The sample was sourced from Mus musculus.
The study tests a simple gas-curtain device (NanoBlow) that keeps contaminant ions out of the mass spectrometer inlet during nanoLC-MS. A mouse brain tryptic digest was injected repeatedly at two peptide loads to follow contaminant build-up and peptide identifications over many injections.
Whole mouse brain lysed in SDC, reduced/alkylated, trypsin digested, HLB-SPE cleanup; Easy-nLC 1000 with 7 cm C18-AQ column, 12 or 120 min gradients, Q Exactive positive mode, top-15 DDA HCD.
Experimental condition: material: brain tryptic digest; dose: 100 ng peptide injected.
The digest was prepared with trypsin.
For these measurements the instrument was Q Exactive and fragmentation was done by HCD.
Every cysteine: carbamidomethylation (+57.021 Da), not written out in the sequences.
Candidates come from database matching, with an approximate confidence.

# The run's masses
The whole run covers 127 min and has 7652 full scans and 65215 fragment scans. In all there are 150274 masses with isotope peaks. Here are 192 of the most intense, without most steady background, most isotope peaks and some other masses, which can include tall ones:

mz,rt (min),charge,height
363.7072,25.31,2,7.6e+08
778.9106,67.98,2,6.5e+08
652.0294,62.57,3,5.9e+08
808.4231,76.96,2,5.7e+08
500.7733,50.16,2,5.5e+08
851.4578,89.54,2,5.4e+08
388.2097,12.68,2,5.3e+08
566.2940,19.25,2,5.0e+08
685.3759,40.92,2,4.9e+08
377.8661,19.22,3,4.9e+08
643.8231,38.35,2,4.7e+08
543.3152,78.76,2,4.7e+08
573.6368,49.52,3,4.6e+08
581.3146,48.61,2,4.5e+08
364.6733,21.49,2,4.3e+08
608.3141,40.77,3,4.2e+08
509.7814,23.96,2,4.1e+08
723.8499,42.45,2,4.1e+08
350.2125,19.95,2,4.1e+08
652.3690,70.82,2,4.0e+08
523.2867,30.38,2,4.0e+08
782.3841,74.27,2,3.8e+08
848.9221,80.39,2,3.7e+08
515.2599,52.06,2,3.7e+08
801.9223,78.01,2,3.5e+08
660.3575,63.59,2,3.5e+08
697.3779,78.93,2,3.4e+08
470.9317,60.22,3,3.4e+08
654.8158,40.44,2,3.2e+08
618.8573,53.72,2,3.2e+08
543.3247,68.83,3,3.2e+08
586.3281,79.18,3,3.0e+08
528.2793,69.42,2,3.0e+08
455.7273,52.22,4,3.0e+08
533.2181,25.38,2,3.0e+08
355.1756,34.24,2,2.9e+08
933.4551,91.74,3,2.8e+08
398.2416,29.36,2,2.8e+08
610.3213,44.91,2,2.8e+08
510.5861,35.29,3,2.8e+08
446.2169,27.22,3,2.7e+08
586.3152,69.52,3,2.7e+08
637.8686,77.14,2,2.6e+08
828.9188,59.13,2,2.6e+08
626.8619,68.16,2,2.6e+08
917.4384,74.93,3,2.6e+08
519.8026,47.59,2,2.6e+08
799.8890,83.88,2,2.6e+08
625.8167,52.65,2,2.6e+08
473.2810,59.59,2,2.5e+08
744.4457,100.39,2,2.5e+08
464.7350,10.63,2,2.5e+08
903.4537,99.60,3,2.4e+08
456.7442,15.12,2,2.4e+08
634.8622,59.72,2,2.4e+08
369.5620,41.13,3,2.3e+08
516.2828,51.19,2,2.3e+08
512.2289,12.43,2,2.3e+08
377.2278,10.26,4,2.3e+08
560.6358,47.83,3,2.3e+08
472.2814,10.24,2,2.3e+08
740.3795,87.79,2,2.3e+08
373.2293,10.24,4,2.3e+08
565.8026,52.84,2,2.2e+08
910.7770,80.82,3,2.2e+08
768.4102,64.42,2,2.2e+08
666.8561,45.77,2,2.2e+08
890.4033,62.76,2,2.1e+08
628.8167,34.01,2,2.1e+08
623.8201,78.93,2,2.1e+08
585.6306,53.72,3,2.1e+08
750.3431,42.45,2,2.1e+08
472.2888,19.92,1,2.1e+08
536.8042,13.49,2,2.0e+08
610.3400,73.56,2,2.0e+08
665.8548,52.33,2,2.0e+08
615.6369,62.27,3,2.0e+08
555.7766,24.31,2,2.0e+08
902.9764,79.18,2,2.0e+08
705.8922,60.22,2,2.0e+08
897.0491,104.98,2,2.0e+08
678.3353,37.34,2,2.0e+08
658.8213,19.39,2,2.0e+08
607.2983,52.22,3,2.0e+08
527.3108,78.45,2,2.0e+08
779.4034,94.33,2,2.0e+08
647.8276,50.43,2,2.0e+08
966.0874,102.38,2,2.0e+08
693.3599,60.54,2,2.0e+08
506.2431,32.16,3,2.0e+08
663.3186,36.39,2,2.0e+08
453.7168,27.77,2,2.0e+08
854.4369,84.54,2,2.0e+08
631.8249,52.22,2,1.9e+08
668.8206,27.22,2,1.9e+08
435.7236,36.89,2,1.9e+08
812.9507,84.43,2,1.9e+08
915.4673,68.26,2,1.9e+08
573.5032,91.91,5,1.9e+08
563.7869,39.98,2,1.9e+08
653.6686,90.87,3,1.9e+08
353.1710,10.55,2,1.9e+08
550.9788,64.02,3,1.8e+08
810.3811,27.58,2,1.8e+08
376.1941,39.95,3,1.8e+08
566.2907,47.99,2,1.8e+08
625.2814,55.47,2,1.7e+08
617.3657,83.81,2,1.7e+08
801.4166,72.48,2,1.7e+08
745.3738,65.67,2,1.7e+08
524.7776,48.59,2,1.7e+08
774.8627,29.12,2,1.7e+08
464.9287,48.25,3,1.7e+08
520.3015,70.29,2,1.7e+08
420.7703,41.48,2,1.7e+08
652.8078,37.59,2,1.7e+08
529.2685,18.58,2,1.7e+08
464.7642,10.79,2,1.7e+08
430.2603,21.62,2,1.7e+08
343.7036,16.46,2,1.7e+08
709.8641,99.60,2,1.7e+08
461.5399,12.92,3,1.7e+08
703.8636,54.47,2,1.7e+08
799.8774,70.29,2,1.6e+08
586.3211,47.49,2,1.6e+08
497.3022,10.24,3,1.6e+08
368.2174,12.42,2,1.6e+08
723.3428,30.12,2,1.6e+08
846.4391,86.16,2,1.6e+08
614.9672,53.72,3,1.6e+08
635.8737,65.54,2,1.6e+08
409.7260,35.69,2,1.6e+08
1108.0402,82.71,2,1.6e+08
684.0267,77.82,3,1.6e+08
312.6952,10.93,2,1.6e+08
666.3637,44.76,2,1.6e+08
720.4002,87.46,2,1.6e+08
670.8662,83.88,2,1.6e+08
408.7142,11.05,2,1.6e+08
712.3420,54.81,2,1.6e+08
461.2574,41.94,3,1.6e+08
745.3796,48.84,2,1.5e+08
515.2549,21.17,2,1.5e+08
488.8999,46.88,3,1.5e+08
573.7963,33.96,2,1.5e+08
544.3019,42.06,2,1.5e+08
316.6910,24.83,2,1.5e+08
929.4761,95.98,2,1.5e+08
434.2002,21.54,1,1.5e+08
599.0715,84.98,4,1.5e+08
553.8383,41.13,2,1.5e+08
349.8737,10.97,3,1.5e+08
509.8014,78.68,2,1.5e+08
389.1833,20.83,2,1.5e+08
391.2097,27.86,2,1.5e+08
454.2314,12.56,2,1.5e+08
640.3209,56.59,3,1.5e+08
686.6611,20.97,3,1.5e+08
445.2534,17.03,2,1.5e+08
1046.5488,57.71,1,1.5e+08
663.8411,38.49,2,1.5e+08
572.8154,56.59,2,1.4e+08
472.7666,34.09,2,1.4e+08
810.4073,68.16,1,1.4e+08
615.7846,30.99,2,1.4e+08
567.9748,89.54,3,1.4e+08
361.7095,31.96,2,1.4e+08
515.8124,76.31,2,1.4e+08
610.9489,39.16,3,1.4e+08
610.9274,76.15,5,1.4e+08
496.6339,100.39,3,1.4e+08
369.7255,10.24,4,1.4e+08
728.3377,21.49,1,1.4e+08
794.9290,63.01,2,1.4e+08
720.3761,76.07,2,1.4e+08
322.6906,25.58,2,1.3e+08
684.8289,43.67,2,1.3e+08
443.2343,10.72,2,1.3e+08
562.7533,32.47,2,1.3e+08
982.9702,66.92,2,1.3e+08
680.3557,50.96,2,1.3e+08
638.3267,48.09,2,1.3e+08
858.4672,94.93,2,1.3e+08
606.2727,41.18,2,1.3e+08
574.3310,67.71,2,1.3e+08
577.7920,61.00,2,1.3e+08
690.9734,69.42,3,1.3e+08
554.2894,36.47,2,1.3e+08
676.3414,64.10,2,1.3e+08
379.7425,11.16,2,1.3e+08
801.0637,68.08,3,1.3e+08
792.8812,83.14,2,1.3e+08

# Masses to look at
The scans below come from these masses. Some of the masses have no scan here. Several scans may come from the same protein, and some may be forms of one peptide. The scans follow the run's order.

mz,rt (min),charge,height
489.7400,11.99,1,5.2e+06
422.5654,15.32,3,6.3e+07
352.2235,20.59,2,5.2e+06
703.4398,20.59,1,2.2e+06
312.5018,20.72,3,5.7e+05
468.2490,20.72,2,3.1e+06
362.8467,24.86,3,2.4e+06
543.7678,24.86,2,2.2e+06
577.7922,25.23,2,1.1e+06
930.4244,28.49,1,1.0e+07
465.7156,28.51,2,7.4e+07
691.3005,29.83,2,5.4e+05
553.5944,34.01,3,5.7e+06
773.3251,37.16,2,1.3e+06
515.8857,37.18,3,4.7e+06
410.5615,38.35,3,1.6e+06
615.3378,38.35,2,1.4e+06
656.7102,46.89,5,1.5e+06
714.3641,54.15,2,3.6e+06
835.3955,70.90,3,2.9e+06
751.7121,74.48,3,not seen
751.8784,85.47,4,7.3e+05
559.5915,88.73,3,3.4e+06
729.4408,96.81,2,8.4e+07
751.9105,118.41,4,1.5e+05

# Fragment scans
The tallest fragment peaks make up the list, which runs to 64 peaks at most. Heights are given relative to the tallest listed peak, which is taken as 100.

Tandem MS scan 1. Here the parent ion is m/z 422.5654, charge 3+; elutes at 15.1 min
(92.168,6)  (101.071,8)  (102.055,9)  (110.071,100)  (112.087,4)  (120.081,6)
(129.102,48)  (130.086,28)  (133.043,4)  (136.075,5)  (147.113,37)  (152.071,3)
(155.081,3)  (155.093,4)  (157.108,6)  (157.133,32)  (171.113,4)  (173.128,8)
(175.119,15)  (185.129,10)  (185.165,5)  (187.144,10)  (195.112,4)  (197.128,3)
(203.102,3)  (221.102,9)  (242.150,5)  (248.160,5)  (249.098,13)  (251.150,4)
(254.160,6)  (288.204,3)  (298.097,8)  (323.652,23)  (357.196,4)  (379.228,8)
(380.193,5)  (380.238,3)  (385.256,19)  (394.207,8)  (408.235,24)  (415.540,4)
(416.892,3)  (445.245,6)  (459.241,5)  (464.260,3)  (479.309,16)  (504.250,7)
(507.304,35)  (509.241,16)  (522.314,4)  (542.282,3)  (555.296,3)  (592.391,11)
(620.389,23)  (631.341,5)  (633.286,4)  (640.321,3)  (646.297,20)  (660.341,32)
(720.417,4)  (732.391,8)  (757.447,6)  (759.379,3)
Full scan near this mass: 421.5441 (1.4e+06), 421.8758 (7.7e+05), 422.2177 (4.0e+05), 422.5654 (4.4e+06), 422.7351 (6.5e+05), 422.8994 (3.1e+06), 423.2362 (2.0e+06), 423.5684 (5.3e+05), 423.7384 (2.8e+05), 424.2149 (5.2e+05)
Putative peptide: RPPGVLHCTTK
Estimated confidence: high, 99%
Protein: 2',3'-cyclic-nucleotide 3'-phosphodiesterase (Cnp, P16330)
Fragment assignments:
110.071: immonium H
112.087: immonium R-NH3
129.102: y1-H2O
130.086: y1-NH3
133.043: immonium C(cam)
147.113: y1
155.081: internal-PG
195.112: internal-PP
203.102: internal-TT
248.160: y2
251.150: internal-LH
254.160: b2
298.097: internal-HC
323.652: y5 2+
379.228: b7 2+
380.193: y6 2+
380.238: a4
408.235: b4
416.892: precursor-NH3 3+
459.241: b8 2+
479.309: a5
507.304: b5
509.241: y4
555.296: y10 2+
592.391: a6
620.389: b6
646.297: y5
757.447: b7
759.379: y6

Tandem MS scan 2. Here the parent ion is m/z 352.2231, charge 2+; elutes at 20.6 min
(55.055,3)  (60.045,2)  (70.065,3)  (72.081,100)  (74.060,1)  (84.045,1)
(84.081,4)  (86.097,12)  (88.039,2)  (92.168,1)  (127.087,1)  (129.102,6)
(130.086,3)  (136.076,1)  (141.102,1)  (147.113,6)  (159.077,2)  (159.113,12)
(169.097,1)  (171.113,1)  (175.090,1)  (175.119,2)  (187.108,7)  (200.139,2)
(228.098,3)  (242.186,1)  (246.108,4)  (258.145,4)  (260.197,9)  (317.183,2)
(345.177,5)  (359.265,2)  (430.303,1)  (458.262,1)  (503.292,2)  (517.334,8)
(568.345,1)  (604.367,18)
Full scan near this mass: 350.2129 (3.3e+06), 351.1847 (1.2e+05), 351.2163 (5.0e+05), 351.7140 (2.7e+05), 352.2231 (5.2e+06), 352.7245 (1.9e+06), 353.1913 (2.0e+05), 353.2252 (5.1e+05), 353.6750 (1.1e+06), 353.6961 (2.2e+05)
Putative peptide: VSSAVLK
Estimated confidence: high, 99%
Protein: NADH dehydrogenase [ubiquinone] 1 alpha subcomplex subunit 8 (Ndufa8, Q9DCJ5)
Fragment assignments:
60.045: immonium S
72.081: immonium V
84.081: immonium K-NH3
86.097: immonium L/I
129.102: y1-H2O
130.086: y1-NH3
147.113: y1
159.077: internal-SA
159.113: a2
169.097: b2-H2O
171.113: internal-AV
187.108: b2
228.098: internal-SSA-H2O
242.186: y2-H2O
246.108: internal-SSA
258.145: internal-SAV
260.197: y2
317.183: a4
345.177: b4
359.265: y3
430.303: y4
517.334: y5
604.367: y6

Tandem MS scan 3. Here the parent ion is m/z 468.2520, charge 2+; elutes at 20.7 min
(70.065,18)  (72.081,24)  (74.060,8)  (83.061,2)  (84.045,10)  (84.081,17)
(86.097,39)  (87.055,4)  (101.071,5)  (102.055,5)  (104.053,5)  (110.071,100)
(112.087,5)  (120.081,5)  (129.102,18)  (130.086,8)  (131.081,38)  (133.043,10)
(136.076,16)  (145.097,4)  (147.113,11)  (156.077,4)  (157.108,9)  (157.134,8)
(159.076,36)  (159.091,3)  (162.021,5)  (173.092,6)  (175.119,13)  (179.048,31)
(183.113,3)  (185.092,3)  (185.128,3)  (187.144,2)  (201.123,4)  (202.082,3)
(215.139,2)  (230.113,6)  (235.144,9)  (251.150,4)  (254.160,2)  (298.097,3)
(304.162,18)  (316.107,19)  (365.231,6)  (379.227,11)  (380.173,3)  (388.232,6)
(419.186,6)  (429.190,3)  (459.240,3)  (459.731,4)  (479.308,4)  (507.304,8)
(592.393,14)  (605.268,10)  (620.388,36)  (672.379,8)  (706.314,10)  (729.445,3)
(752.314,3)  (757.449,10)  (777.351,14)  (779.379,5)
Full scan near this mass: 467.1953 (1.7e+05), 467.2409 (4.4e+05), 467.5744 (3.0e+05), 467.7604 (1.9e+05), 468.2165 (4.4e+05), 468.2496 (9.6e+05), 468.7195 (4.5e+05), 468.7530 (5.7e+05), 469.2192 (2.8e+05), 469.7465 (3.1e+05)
Compared with scan 1, the neutral mass is about 330.18 Da lighter. The peaks in common include that scan's b2, b5, b6, b7 and b7 2+. Moved by the same mass: scan 1's y5 to 316.107 (y2 here), y6 to 429.190 (y3 here).
Putative peptide: RPPGVLHC
Estimated confidence: high, 98%
Protein: 2',3'-cyclic-nucleotide 3'-phosphodiesterase (Cnp, P16330)
Fragment assignments:
70.065: immonium P
72.081: immonium V
86.097: immonium L/I
110.071: immonium H
112.087: immonium R-NH3
133.043: immonium C(cam)
179.048: y1
251.150: internal-LH
254.160: b2
298.097: y2-H2O
316.107: y2
379.227: b7 2+
429.190: y3
459.240: precursor-H2O 2+
459.731: precursor-NH3 2+
479.308: a5
507.304: b5
592.393: a6
620.388: b6
757.449: b7
779.379: y7

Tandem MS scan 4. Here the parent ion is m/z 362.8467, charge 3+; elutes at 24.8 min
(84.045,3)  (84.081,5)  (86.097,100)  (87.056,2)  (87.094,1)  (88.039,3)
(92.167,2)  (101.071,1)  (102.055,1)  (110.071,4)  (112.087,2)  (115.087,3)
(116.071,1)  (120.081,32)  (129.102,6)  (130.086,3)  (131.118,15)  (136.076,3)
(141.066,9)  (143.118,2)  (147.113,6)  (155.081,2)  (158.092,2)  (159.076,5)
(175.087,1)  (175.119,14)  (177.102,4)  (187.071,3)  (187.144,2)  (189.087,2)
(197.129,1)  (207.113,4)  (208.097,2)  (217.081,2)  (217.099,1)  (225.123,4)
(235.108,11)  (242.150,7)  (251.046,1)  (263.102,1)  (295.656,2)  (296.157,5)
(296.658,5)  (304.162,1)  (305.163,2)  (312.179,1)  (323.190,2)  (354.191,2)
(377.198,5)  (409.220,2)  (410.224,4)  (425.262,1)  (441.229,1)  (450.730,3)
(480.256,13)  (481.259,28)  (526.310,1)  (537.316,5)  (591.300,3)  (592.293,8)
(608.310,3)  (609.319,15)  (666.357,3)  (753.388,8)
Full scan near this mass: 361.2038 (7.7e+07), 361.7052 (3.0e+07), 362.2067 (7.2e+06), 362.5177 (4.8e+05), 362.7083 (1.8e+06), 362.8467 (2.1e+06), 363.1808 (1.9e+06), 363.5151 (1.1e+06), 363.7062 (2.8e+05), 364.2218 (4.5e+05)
Putative peptide: ADFSEAYKR
Estimated confidence: high, 99%
Protein: 2',3'-cyclic-nucleotide 3'-phosphodiesterase (Cnp, P16330)
Fragment assignments:
84.045: immonium E-H2O
84.081: immonium K-NH3
88.039: immonium D
102.055: immonium E
112.087: immonium R-NH3
120.081: immonium F
136.076: immonium Y
158.092: y1-NH3
159.076: a2
175.119: y1
187.071: b2
377.198: y6 2+
450.730: y7 2+
537.316: y4
666.357: y5
753.388: y6

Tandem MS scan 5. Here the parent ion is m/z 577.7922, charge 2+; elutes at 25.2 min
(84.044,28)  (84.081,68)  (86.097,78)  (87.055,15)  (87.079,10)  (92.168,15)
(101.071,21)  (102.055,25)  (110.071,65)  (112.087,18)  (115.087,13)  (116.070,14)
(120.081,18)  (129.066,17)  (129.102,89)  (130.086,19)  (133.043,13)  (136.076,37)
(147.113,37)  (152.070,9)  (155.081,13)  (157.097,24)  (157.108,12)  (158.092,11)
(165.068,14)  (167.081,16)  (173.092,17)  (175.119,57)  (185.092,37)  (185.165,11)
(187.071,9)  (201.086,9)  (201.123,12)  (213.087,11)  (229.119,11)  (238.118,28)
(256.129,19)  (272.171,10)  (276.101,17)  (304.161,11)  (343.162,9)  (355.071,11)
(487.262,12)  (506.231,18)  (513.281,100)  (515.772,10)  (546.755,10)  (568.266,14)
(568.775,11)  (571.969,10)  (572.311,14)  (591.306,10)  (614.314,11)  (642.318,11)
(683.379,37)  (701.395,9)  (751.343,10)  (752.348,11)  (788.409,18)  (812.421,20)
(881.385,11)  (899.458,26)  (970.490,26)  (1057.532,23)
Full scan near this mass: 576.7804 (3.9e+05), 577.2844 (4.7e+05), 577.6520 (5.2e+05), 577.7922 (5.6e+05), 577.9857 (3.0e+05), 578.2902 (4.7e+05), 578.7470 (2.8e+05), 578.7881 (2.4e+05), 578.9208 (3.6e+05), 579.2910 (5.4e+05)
Putative peptide: PSASEGLPPGSR
Estimated confidence: high, 99%
Protein: 2',3'-cyclic-nucleotide 3'-phosphodiesterase (Cnp, P16330)
Fragment assignments:
84.044: immonium E-H2O
86.097: immonium L/I
102.055: immonium E
112.087: immonium R-NH3
157.097: a2
157.108: y1-H2O
158.092: y1-NH3
167.081: b2-H2O
175.119: y1
185.092: b2
238.118: b3-H2O
256.129: b3
343.162: b4
513.281: y5
614.314: a7
642.318: b7
683.379: y7
812.421: y8
899.458: y9
970.490: y10
1057.532: y11

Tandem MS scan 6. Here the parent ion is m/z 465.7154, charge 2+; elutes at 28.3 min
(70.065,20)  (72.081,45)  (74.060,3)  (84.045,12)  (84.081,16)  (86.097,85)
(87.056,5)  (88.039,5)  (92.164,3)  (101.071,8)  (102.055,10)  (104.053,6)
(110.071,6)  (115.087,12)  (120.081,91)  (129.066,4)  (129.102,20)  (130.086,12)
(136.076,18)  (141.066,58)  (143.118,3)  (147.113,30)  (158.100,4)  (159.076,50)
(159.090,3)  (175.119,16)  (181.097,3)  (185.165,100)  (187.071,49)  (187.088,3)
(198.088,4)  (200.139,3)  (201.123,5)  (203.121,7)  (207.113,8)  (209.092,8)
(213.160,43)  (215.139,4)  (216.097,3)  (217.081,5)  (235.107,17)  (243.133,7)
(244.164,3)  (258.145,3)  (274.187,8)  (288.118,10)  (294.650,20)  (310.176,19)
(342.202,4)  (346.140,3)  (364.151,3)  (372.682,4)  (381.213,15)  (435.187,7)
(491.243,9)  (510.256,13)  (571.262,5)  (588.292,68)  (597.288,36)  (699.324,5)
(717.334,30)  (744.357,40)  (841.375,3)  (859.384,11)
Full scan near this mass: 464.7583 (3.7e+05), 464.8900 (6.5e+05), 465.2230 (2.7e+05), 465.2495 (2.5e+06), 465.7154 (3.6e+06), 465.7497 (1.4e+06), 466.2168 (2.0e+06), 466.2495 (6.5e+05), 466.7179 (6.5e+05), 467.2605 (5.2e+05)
Compared with scan 4, this peptide measures about 156.10 Da lighter. Recurring here: scan 4's b2. Moved by the same mass, divided by the ion's charge: that scan's y4 to 381.213 (y3 here), y5 to 510.256 (y4 here), y6 to 597.288 (y5 here), y7 2+ to 372.682 (y6 2+ here).
Putative peptide: ADFSEAYK
Estimated confidence: high, 99%
Protein: 2',3'-cyclic-nucleotide 3'-phosphodiesterase (Cnp, P16330)
Fragment assignments:
84.045: immonium E-H2O
84.081: immonium K-NH3
88.039: immonium D
102.055: immonium E
120.081: immonium F
129.102: y1-H2O
130.086: y1-NH3
136.076: immonium Y
147.113: y1
159.076: a2
187.071: b2
288.118: internal-SEA
310.176: y2
346.140: internal-FSE-H2O
364.151: internal-FSE
372.682: y6 2+
381.213: y3
435.187: internal-FSEA
510.256: y4
597.288: y5
744.357: y6
841.375: y7-H2O
859.384: y7
Further peaks fit a co-eluting peptide: VIEPGCVR (2+, m/z 465.25): y1 175.119, b2 213.160, y2 274.187, b3 342.202, y4 491.243, y5 588.292, y6 717.334

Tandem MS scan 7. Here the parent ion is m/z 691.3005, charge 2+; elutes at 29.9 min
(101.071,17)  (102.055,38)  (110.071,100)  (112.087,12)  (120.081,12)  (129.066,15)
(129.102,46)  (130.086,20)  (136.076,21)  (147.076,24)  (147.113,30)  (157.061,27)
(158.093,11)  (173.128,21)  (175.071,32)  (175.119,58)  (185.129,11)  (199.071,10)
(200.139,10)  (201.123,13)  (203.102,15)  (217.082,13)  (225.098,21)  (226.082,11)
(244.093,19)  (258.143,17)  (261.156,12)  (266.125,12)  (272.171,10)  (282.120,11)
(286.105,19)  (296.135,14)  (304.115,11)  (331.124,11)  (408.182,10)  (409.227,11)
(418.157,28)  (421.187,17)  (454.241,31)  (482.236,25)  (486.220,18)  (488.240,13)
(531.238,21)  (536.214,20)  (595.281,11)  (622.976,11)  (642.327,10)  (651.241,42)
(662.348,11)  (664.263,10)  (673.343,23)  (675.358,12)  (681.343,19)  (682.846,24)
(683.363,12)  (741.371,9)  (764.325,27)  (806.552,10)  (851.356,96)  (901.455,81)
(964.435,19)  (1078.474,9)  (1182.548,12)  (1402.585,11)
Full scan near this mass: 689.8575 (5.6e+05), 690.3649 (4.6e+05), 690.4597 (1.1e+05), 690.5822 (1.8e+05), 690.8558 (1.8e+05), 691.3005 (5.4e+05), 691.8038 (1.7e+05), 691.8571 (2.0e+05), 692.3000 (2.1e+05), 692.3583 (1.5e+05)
Putative peptide: SSENLSLDDCNK
Estimated confidence: high, 99%
Protein: MAP7 domain-containing protein 2 (Map7d2, A2AG50)
Fragment assignments:
102.055: immonium E
129.102: y1-H2O
130.086: y1-NH3
147.076: a2
147.113: y1
157.061: b2-H2O
175.071: b2
261.156: y2
286.105: b3-H2O
304.115: b3
331.124: internal-SEN
418.157: b4
421.187: y3
531.238: b5
536.214: y4
651.241: y5
764.325: y6
851.356: y7
964.435: y8
1078.474: y9

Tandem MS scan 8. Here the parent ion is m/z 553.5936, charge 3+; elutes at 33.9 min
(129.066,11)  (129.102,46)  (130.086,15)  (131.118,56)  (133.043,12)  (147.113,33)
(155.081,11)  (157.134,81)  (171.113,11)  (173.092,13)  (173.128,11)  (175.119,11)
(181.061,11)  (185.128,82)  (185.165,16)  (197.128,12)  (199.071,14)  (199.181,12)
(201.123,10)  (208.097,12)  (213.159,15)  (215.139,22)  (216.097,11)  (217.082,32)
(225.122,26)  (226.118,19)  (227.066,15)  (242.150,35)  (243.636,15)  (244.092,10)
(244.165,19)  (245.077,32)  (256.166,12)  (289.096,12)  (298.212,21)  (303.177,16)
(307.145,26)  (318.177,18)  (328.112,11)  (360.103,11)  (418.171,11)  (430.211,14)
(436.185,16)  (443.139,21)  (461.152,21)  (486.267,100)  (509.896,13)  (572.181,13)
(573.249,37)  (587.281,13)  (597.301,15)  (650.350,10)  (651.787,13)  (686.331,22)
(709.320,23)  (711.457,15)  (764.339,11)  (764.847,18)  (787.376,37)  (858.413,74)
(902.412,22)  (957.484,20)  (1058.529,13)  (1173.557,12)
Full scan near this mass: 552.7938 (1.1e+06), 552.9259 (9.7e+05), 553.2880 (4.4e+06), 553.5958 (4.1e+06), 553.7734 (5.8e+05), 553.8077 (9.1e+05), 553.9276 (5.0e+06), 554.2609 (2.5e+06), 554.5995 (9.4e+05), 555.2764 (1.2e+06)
Putative peptide: LQDEDTVATLHECK
Estimated confidence: high, 99%
Protein: 2',3'-cyclic-nucleotide 3'-phosphodiesterase (Cnp, P16330)
Fragment assignments:
129.102: y1-H2O
130.086: y1-NH3
133.043: immonium C(cam)
147.113: y1
225.122: b2-NH3
242.150: b2
307.145: y2
360.103: internal-DED
418.171: y3-H2O
436.185: y3
461.152: internal-DEDT
573.249: y4
587.281: y10 2+
686.331: y5
709.320: y12 2+
764.339: y13-H2O 2+
764.847: y13-H2O 2+ isotope
787.376: y6
858.413: y7
957.484: y8
1058.529: y9
1173.557: y10

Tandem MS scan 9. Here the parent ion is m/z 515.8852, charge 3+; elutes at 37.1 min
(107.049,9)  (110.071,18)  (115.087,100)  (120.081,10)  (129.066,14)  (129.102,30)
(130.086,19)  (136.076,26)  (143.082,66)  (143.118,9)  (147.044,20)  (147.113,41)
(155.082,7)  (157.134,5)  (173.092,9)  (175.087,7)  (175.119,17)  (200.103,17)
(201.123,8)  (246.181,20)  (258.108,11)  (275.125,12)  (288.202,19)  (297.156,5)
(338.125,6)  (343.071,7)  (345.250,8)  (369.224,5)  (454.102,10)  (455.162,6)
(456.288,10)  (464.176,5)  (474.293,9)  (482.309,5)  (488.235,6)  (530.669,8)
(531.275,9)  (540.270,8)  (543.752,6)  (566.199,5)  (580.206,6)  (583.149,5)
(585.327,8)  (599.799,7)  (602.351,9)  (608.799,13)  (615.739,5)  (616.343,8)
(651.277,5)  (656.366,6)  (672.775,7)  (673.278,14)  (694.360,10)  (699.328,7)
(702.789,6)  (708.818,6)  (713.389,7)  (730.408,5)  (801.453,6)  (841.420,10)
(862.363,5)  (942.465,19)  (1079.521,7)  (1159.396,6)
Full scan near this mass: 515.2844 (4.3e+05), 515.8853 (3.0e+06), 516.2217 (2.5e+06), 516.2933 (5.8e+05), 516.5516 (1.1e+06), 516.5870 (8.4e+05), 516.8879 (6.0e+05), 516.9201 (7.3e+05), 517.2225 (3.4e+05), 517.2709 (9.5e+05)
Putative peptide: AAGAEEYAQQEVVK plus an iron(III) ion in place of three protons (+52.911 Da), site not determined
Estimated confidence: fairly high, 90%
Protein: 2',3'-cyclic-nucleotide 3'-phosphodiesterase (Cnp, P16330)
Fragment assignments:
115.087: a2
129.066: internal-AG
129.102: y1-H2O
130.086: y1-NH3
136.076: immonium Y
143.082: b2
147.113: y1
200.103: b3
246.181: y2
258.108: internal-QE
345.250: y3
474.293: y4
585.327: y5-NH3
602.351: y5
713.389: y6-NH3
730.408: y6
801.453: y7

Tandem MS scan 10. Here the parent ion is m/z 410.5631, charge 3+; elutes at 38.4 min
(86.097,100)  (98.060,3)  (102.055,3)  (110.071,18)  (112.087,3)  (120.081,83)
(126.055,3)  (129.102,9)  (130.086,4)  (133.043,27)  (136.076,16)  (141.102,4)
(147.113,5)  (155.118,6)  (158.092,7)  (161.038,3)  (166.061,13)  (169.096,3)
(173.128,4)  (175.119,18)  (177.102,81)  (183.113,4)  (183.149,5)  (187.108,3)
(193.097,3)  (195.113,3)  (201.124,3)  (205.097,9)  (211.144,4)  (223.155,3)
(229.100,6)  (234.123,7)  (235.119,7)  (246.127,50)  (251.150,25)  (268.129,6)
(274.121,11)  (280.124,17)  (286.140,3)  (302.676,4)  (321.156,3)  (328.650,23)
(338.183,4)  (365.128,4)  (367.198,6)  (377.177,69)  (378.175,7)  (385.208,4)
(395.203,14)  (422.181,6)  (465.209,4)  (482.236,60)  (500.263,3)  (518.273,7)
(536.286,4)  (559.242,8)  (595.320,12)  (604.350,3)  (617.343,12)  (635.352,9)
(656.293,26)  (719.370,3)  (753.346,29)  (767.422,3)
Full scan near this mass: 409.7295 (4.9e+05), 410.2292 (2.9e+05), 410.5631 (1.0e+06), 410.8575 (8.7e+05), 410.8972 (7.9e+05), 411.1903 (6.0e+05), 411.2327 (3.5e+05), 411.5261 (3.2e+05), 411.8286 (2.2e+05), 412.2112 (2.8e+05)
Putative peptide: IHPTSVISGYR
Estimated confidence: high, 99%
Protein: T-complex protein 1 subunit alpha (Tcp1, P11983)
Fragment assignments:
86.097: immonium L/I
110.071: immonium H
112.087: immonium R-NH3
136.076: immonium Y
158.092: y1-NH3
175.119: y1
223.155: a2
251.150: b2
268.129: internal-PTS-H2O
286.140: internal-PTS
321.156: y2-NH3
338.183: y2
378.175: y3-NH3
385.208: internal-PTSV
395.203: y3
465.209: y4-NH3
482.236: y4
518.273: b5-H2O
536.286: b5
595.320: y5
617.343: b6-H2O
635.352: b6
Further peaks fit a co-eluting peptide: GFCLPPHCSR (3+, m/z 410.85): b2 205.097, b3 365.128, y3 422.181, y4 559.242, y5 656.293, y6 753.346

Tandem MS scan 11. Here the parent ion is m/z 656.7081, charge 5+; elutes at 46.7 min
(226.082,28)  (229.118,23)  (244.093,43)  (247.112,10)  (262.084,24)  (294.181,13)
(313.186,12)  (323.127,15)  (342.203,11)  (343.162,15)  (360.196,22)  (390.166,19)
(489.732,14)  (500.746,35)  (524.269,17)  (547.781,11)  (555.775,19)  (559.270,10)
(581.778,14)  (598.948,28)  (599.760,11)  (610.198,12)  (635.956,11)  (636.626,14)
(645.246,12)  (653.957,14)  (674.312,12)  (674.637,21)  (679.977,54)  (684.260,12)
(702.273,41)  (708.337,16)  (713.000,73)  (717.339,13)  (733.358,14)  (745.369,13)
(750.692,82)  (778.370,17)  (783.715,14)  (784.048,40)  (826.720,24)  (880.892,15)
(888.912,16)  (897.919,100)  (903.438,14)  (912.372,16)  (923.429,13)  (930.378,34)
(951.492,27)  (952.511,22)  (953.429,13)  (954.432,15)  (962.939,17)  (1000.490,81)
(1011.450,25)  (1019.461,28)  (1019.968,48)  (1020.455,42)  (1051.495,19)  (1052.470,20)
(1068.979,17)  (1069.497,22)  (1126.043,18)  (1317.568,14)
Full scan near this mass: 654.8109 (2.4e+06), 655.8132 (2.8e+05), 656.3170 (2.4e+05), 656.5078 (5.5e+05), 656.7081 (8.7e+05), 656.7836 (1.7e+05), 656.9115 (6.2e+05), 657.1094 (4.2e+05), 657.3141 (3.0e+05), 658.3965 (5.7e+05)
Putative peptide: NETGGGEGVEVLVN(+0.98)EPYEKDDGEKGQYTHK
Estimated confidence: low, 50%
Not ruled out: NETGGGEGVEVLVNEPYEKDDGEKGQYTHK with an M+1 precursor, very low, 30%
Protein: Phosphatidylinositol transfer protein alpha isoform (Pitpna, P53810)
Fragment assignments for the first candidate:
226.082: b2-H2O
244.093: b2
342.203: internal-EVL
343.162: internal-GEGV
390.166: internal-EPY
524.269: y9 2+
581.778: y10 2+
598.948: y15 3+
645.246: b7
684.260: b8-H2O
702.273: b8
733.358: y6
784.048: y20 3+
888.912: y15-H2O 2+
897.919: y15 2+
912.372: b10-H2O
930.378: b10
953.429: y16-H2O 2+
1011.450: b11-H2O
1019.968: y17 2+
1069.497: y18 2+
1126.043: y19 2+

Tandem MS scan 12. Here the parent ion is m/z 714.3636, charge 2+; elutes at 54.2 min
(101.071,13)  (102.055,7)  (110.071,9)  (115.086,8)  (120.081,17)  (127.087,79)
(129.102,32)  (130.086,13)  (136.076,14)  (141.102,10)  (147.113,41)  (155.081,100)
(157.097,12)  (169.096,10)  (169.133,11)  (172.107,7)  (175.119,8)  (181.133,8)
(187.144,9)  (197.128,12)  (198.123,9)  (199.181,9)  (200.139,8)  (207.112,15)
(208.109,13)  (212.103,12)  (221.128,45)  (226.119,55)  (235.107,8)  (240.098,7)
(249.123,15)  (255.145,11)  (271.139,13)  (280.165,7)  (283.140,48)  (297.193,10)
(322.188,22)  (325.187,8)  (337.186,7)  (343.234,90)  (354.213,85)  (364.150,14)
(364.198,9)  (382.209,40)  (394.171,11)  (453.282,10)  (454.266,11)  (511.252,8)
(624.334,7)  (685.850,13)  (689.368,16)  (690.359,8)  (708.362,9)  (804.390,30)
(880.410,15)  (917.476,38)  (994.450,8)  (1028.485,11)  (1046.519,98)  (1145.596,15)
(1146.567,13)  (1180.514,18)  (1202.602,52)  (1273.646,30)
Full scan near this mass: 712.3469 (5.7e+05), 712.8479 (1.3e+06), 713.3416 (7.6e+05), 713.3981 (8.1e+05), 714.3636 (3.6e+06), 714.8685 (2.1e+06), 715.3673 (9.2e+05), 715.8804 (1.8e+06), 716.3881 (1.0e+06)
Putative peptide: GPAGVELN(+0.98)SMQPVK
Estimated confidence: high, 98%
Protein: Solute carrier family 2, facilitated glucose transporter member 3 (Slc2a3, P32037)
Fragment assignments:
101.071: immonium Q
102.055: immonium E
127.087: a2
129.102: y1-H2O
130.086: y1-NH3
141.102: internal-PA-CO
147.113: y1
155.081: b2
157.097: internal-GV
169.096: internal-PA
169.133: internal-PV-CO
197.128: internal-PV
198.123: a3
208.109: b3-H2O
226.119: b3
255.145: a4
283.140: b4
325.187: internal-QPV
343.234: y3
354.213: a5
364.198: b5-H2O
382.209: b5
453.282: y4-H2O
454.266: y4-NH3
511.252: b6
624.334: b7
685.850: y13 2+
689.368: y6
804.390: y7
917.476: y8
1046.519: y9
1145.596: y10
1202.602: y11
1273.646: y12

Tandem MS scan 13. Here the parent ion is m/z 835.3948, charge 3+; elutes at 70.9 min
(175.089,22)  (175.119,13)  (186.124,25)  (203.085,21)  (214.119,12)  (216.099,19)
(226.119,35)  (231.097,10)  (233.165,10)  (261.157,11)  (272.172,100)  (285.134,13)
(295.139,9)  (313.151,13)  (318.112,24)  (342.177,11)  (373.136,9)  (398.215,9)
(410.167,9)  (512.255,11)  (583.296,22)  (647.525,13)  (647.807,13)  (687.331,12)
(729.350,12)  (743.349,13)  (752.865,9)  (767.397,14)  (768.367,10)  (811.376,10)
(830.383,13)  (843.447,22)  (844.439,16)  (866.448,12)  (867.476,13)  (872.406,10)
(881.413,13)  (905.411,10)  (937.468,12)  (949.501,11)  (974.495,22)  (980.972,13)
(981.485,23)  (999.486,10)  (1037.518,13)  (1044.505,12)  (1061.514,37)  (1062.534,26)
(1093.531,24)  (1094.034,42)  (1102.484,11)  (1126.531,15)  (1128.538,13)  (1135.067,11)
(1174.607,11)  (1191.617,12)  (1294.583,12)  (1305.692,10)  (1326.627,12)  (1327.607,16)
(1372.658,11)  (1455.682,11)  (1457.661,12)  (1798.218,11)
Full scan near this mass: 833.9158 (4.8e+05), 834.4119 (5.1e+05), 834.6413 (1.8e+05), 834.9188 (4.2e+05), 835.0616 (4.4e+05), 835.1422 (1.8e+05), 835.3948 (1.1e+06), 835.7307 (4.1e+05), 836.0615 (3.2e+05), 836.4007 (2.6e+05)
Putative peptide: MADPQSIQESQN(+0.98)LSMFLANHNK
Estimated confidence: low, 50%
Not ruled out: MADPQSIQESQ(+0.98)NLSMFLANHNK, very low, 35%
Protein: Cytoplasmic FMR1-interacting protein 1 (Cyfip1, Q7TMB8)
Fragment assignments for the first candidate:
175.089: a2
203.085: b2
261.157: y2
295.139: internal-PQS-H2O
313.151: internal-PQS
318.112: b3
398.215: y3
512.255: y4
583.296: y5
743.349: b7
752.865: y13 2+
843.447: y7
872.406: y15-H2O 2+
881.413: y15 2+
974.495: y8
981.485: y17 2+
1044.505: y9-NH3
1061.514: y9
1094.034: y19 2+
1174.607: y10

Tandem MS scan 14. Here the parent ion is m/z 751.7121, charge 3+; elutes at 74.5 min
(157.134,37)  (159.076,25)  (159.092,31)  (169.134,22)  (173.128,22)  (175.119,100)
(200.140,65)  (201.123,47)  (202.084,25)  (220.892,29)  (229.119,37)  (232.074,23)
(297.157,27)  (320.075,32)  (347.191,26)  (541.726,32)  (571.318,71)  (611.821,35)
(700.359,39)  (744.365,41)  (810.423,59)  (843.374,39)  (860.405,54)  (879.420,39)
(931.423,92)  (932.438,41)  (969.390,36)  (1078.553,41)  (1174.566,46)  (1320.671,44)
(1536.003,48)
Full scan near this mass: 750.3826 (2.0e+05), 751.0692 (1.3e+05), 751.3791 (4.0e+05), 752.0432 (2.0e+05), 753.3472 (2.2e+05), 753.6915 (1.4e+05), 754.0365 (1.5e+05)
Putative peptide: LSDVAHGVWIGSVACEPLADR with an M+1 precursor
Estimated confidence: fairly high, 90%
Protein: Plexin-D1 (Plxnd1, Q3UH93)
Fragment assignments:
159.092: immonium W
173.128: a2
175.119: y1
201.123: b2
232.074: internal-AC
571.318: y5
611.821: b12 2+
700.359: y6
843.374: y7-NH3
860.405: y7
931.423: y8
1078.553: b10
1174.566: y11

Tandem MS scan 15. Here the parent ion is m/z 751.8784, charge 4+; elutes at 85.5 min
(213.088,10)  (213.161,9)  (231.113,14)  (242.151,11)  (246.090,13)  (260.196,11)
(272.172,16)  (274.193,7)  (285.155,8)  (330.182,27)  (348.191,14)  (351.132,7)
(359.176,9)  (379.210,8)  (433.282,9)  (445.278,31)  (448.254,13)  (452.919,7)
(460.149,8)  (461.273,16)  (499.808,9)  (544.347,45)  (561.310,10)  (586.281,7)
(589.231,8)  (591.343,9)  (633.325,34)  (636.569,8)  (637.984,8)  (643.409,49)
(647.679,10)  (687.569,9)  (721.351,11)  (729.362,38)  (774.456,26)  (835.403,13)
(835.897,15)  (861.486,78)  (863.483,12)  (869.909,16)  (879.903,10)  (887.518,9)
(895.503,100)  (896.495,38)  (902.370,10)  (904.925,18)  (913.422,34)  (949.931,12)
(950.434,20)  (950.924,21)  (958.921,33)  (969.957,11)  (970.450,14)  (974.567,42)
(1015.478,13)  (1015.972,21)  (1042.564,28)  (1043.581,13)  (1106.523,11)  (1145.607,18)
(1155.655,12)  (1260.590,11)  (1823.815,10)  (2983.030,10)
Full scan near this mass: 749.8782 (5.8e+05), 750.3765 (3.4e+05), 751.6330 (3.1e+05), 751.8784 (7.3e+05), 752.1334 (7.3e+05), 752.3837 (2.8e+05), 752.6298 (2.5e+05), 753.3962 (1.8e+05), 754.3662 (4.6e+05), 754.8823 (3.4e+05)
Putative peptide: IQHSITAQDHQPTPDSCIISMVVGQLK with an M+1 precursor
Estimated confidence: fairly high, 85%
Protein: Nuclear transport factor 2 (Nutf2, P61971)
Fragment assignments:
213.088: internal-PD
242.151: b2
260.196: y2
285.155: internal-VGQ
379.210: b3
445.278: y4
460.149: internal-PDSC
544.347: y5
561.310: b5-H2O
586.281: b16 3+
643.409: y6
729.362: b13 2+
774.456: y7
835.403: b15 2+
861.486: y8
869.909: b16-H2O 2+
949.931: b17-H2O 2+
950.434: b17-H2O 2+ isotope
974.567: y9
1015.478: b18 2+
1015.972: b18 2+ isotope
1106.523: b20-H2O 2+

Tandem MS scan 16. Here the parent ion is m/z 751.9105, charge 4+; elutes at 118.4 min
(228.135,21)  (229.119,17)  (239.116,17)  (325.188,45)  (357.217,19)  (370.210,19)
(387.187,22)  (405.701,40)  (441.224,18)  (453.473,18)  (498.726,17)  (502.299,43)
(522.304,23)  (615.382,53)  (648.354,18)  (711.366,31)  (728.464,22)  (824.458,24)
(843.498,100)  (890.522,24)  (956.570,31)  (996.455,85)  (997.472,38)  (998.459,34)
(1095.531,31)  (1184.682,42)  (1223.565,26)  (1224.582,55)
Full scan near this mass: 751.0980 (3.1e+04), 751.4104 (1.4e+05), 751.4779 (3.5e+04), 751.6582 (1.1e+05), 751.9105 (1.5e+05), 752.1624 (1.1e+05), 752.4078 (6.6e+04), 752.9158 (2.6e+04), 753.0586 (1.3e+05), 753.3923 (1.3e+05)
Putative peptide: unknown

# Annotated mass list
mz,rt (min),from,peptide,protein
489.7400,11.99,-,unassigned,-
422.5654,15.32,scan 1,RPPGVLHCTTK,Cnp
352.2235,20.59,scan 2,VSSAVLK,Ndufa8
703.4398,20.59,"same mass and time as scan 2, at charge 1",VSSAVLK,Ndufa8
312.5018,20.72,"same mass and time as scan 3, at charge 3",RPPGVLHC,Cnp
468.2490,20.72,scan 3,RPPGVLHC,Cnp
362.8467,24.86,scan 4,ADFSEAYKR,Cnp
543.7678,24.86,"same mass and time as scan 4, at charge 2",ADFSEAYKR,Cnp
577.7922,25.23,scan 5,PSASEGLPPGSR,Cnp
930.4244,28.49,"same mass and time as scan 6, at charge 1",ADFSEAYK,Cnp
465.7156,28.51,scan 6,ADFSEAYK,Cnp
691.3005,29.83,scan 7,SSENLSLDDCNK,Map7d2
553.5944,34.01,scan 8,LQDEDTVATLHECK,Cnp
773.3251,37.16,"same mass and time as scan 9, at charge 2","AAGAEEYAQQEVVK and an iron(III) ion in place of three protons (+52.911 Da), position not fixed by the fragments",Cnp
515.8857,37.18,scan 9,"AAGAEEYAQQEVVK, carrying an iron(III) ion in place of three protons (+52.911 Da) at an undetermined site",Cnp
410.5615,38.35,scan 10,IHPTSVISGYR,Tcp1
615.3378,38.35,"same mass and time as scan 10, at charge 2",IHPTSVISGYR,Tcp1
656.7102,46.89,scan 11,NETGGGEGVEVLVN(+0.98)EPYEKDDGEKGQYTHK (uncertain),Pitpna
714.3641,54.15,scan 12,GPAGVELN(+0.98)SMQPVK,Slc2a3
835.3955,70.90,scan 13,MADPQSIQESQN(+0.98)LSMFLANHNK (site uncertain),Cyfip1
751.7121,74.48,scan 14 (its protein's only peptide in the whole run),LSDVAHGVWIGSVACEPLADR with an M+1 precursor,Plxnd1 (rests on one peptide)
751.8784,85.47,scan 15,IQHSITAQDHQPTPDSCIISMVVGQLK with an M+1 precursor,Nutf2
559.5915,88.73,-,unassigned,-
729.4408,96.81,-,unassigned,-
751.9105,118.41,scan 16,unassigned,-

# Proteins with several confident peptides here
- Scans 1, 3, 4, 5, 6, 8 and 9: 7 peptides of 2',3'-cyclic-nucleotide 3'-phosphodiesterase (Cnp, P16330). These scans cover residues 37-50, 94-102, 244-254, 261-274 and 316-327 of its 420 residues.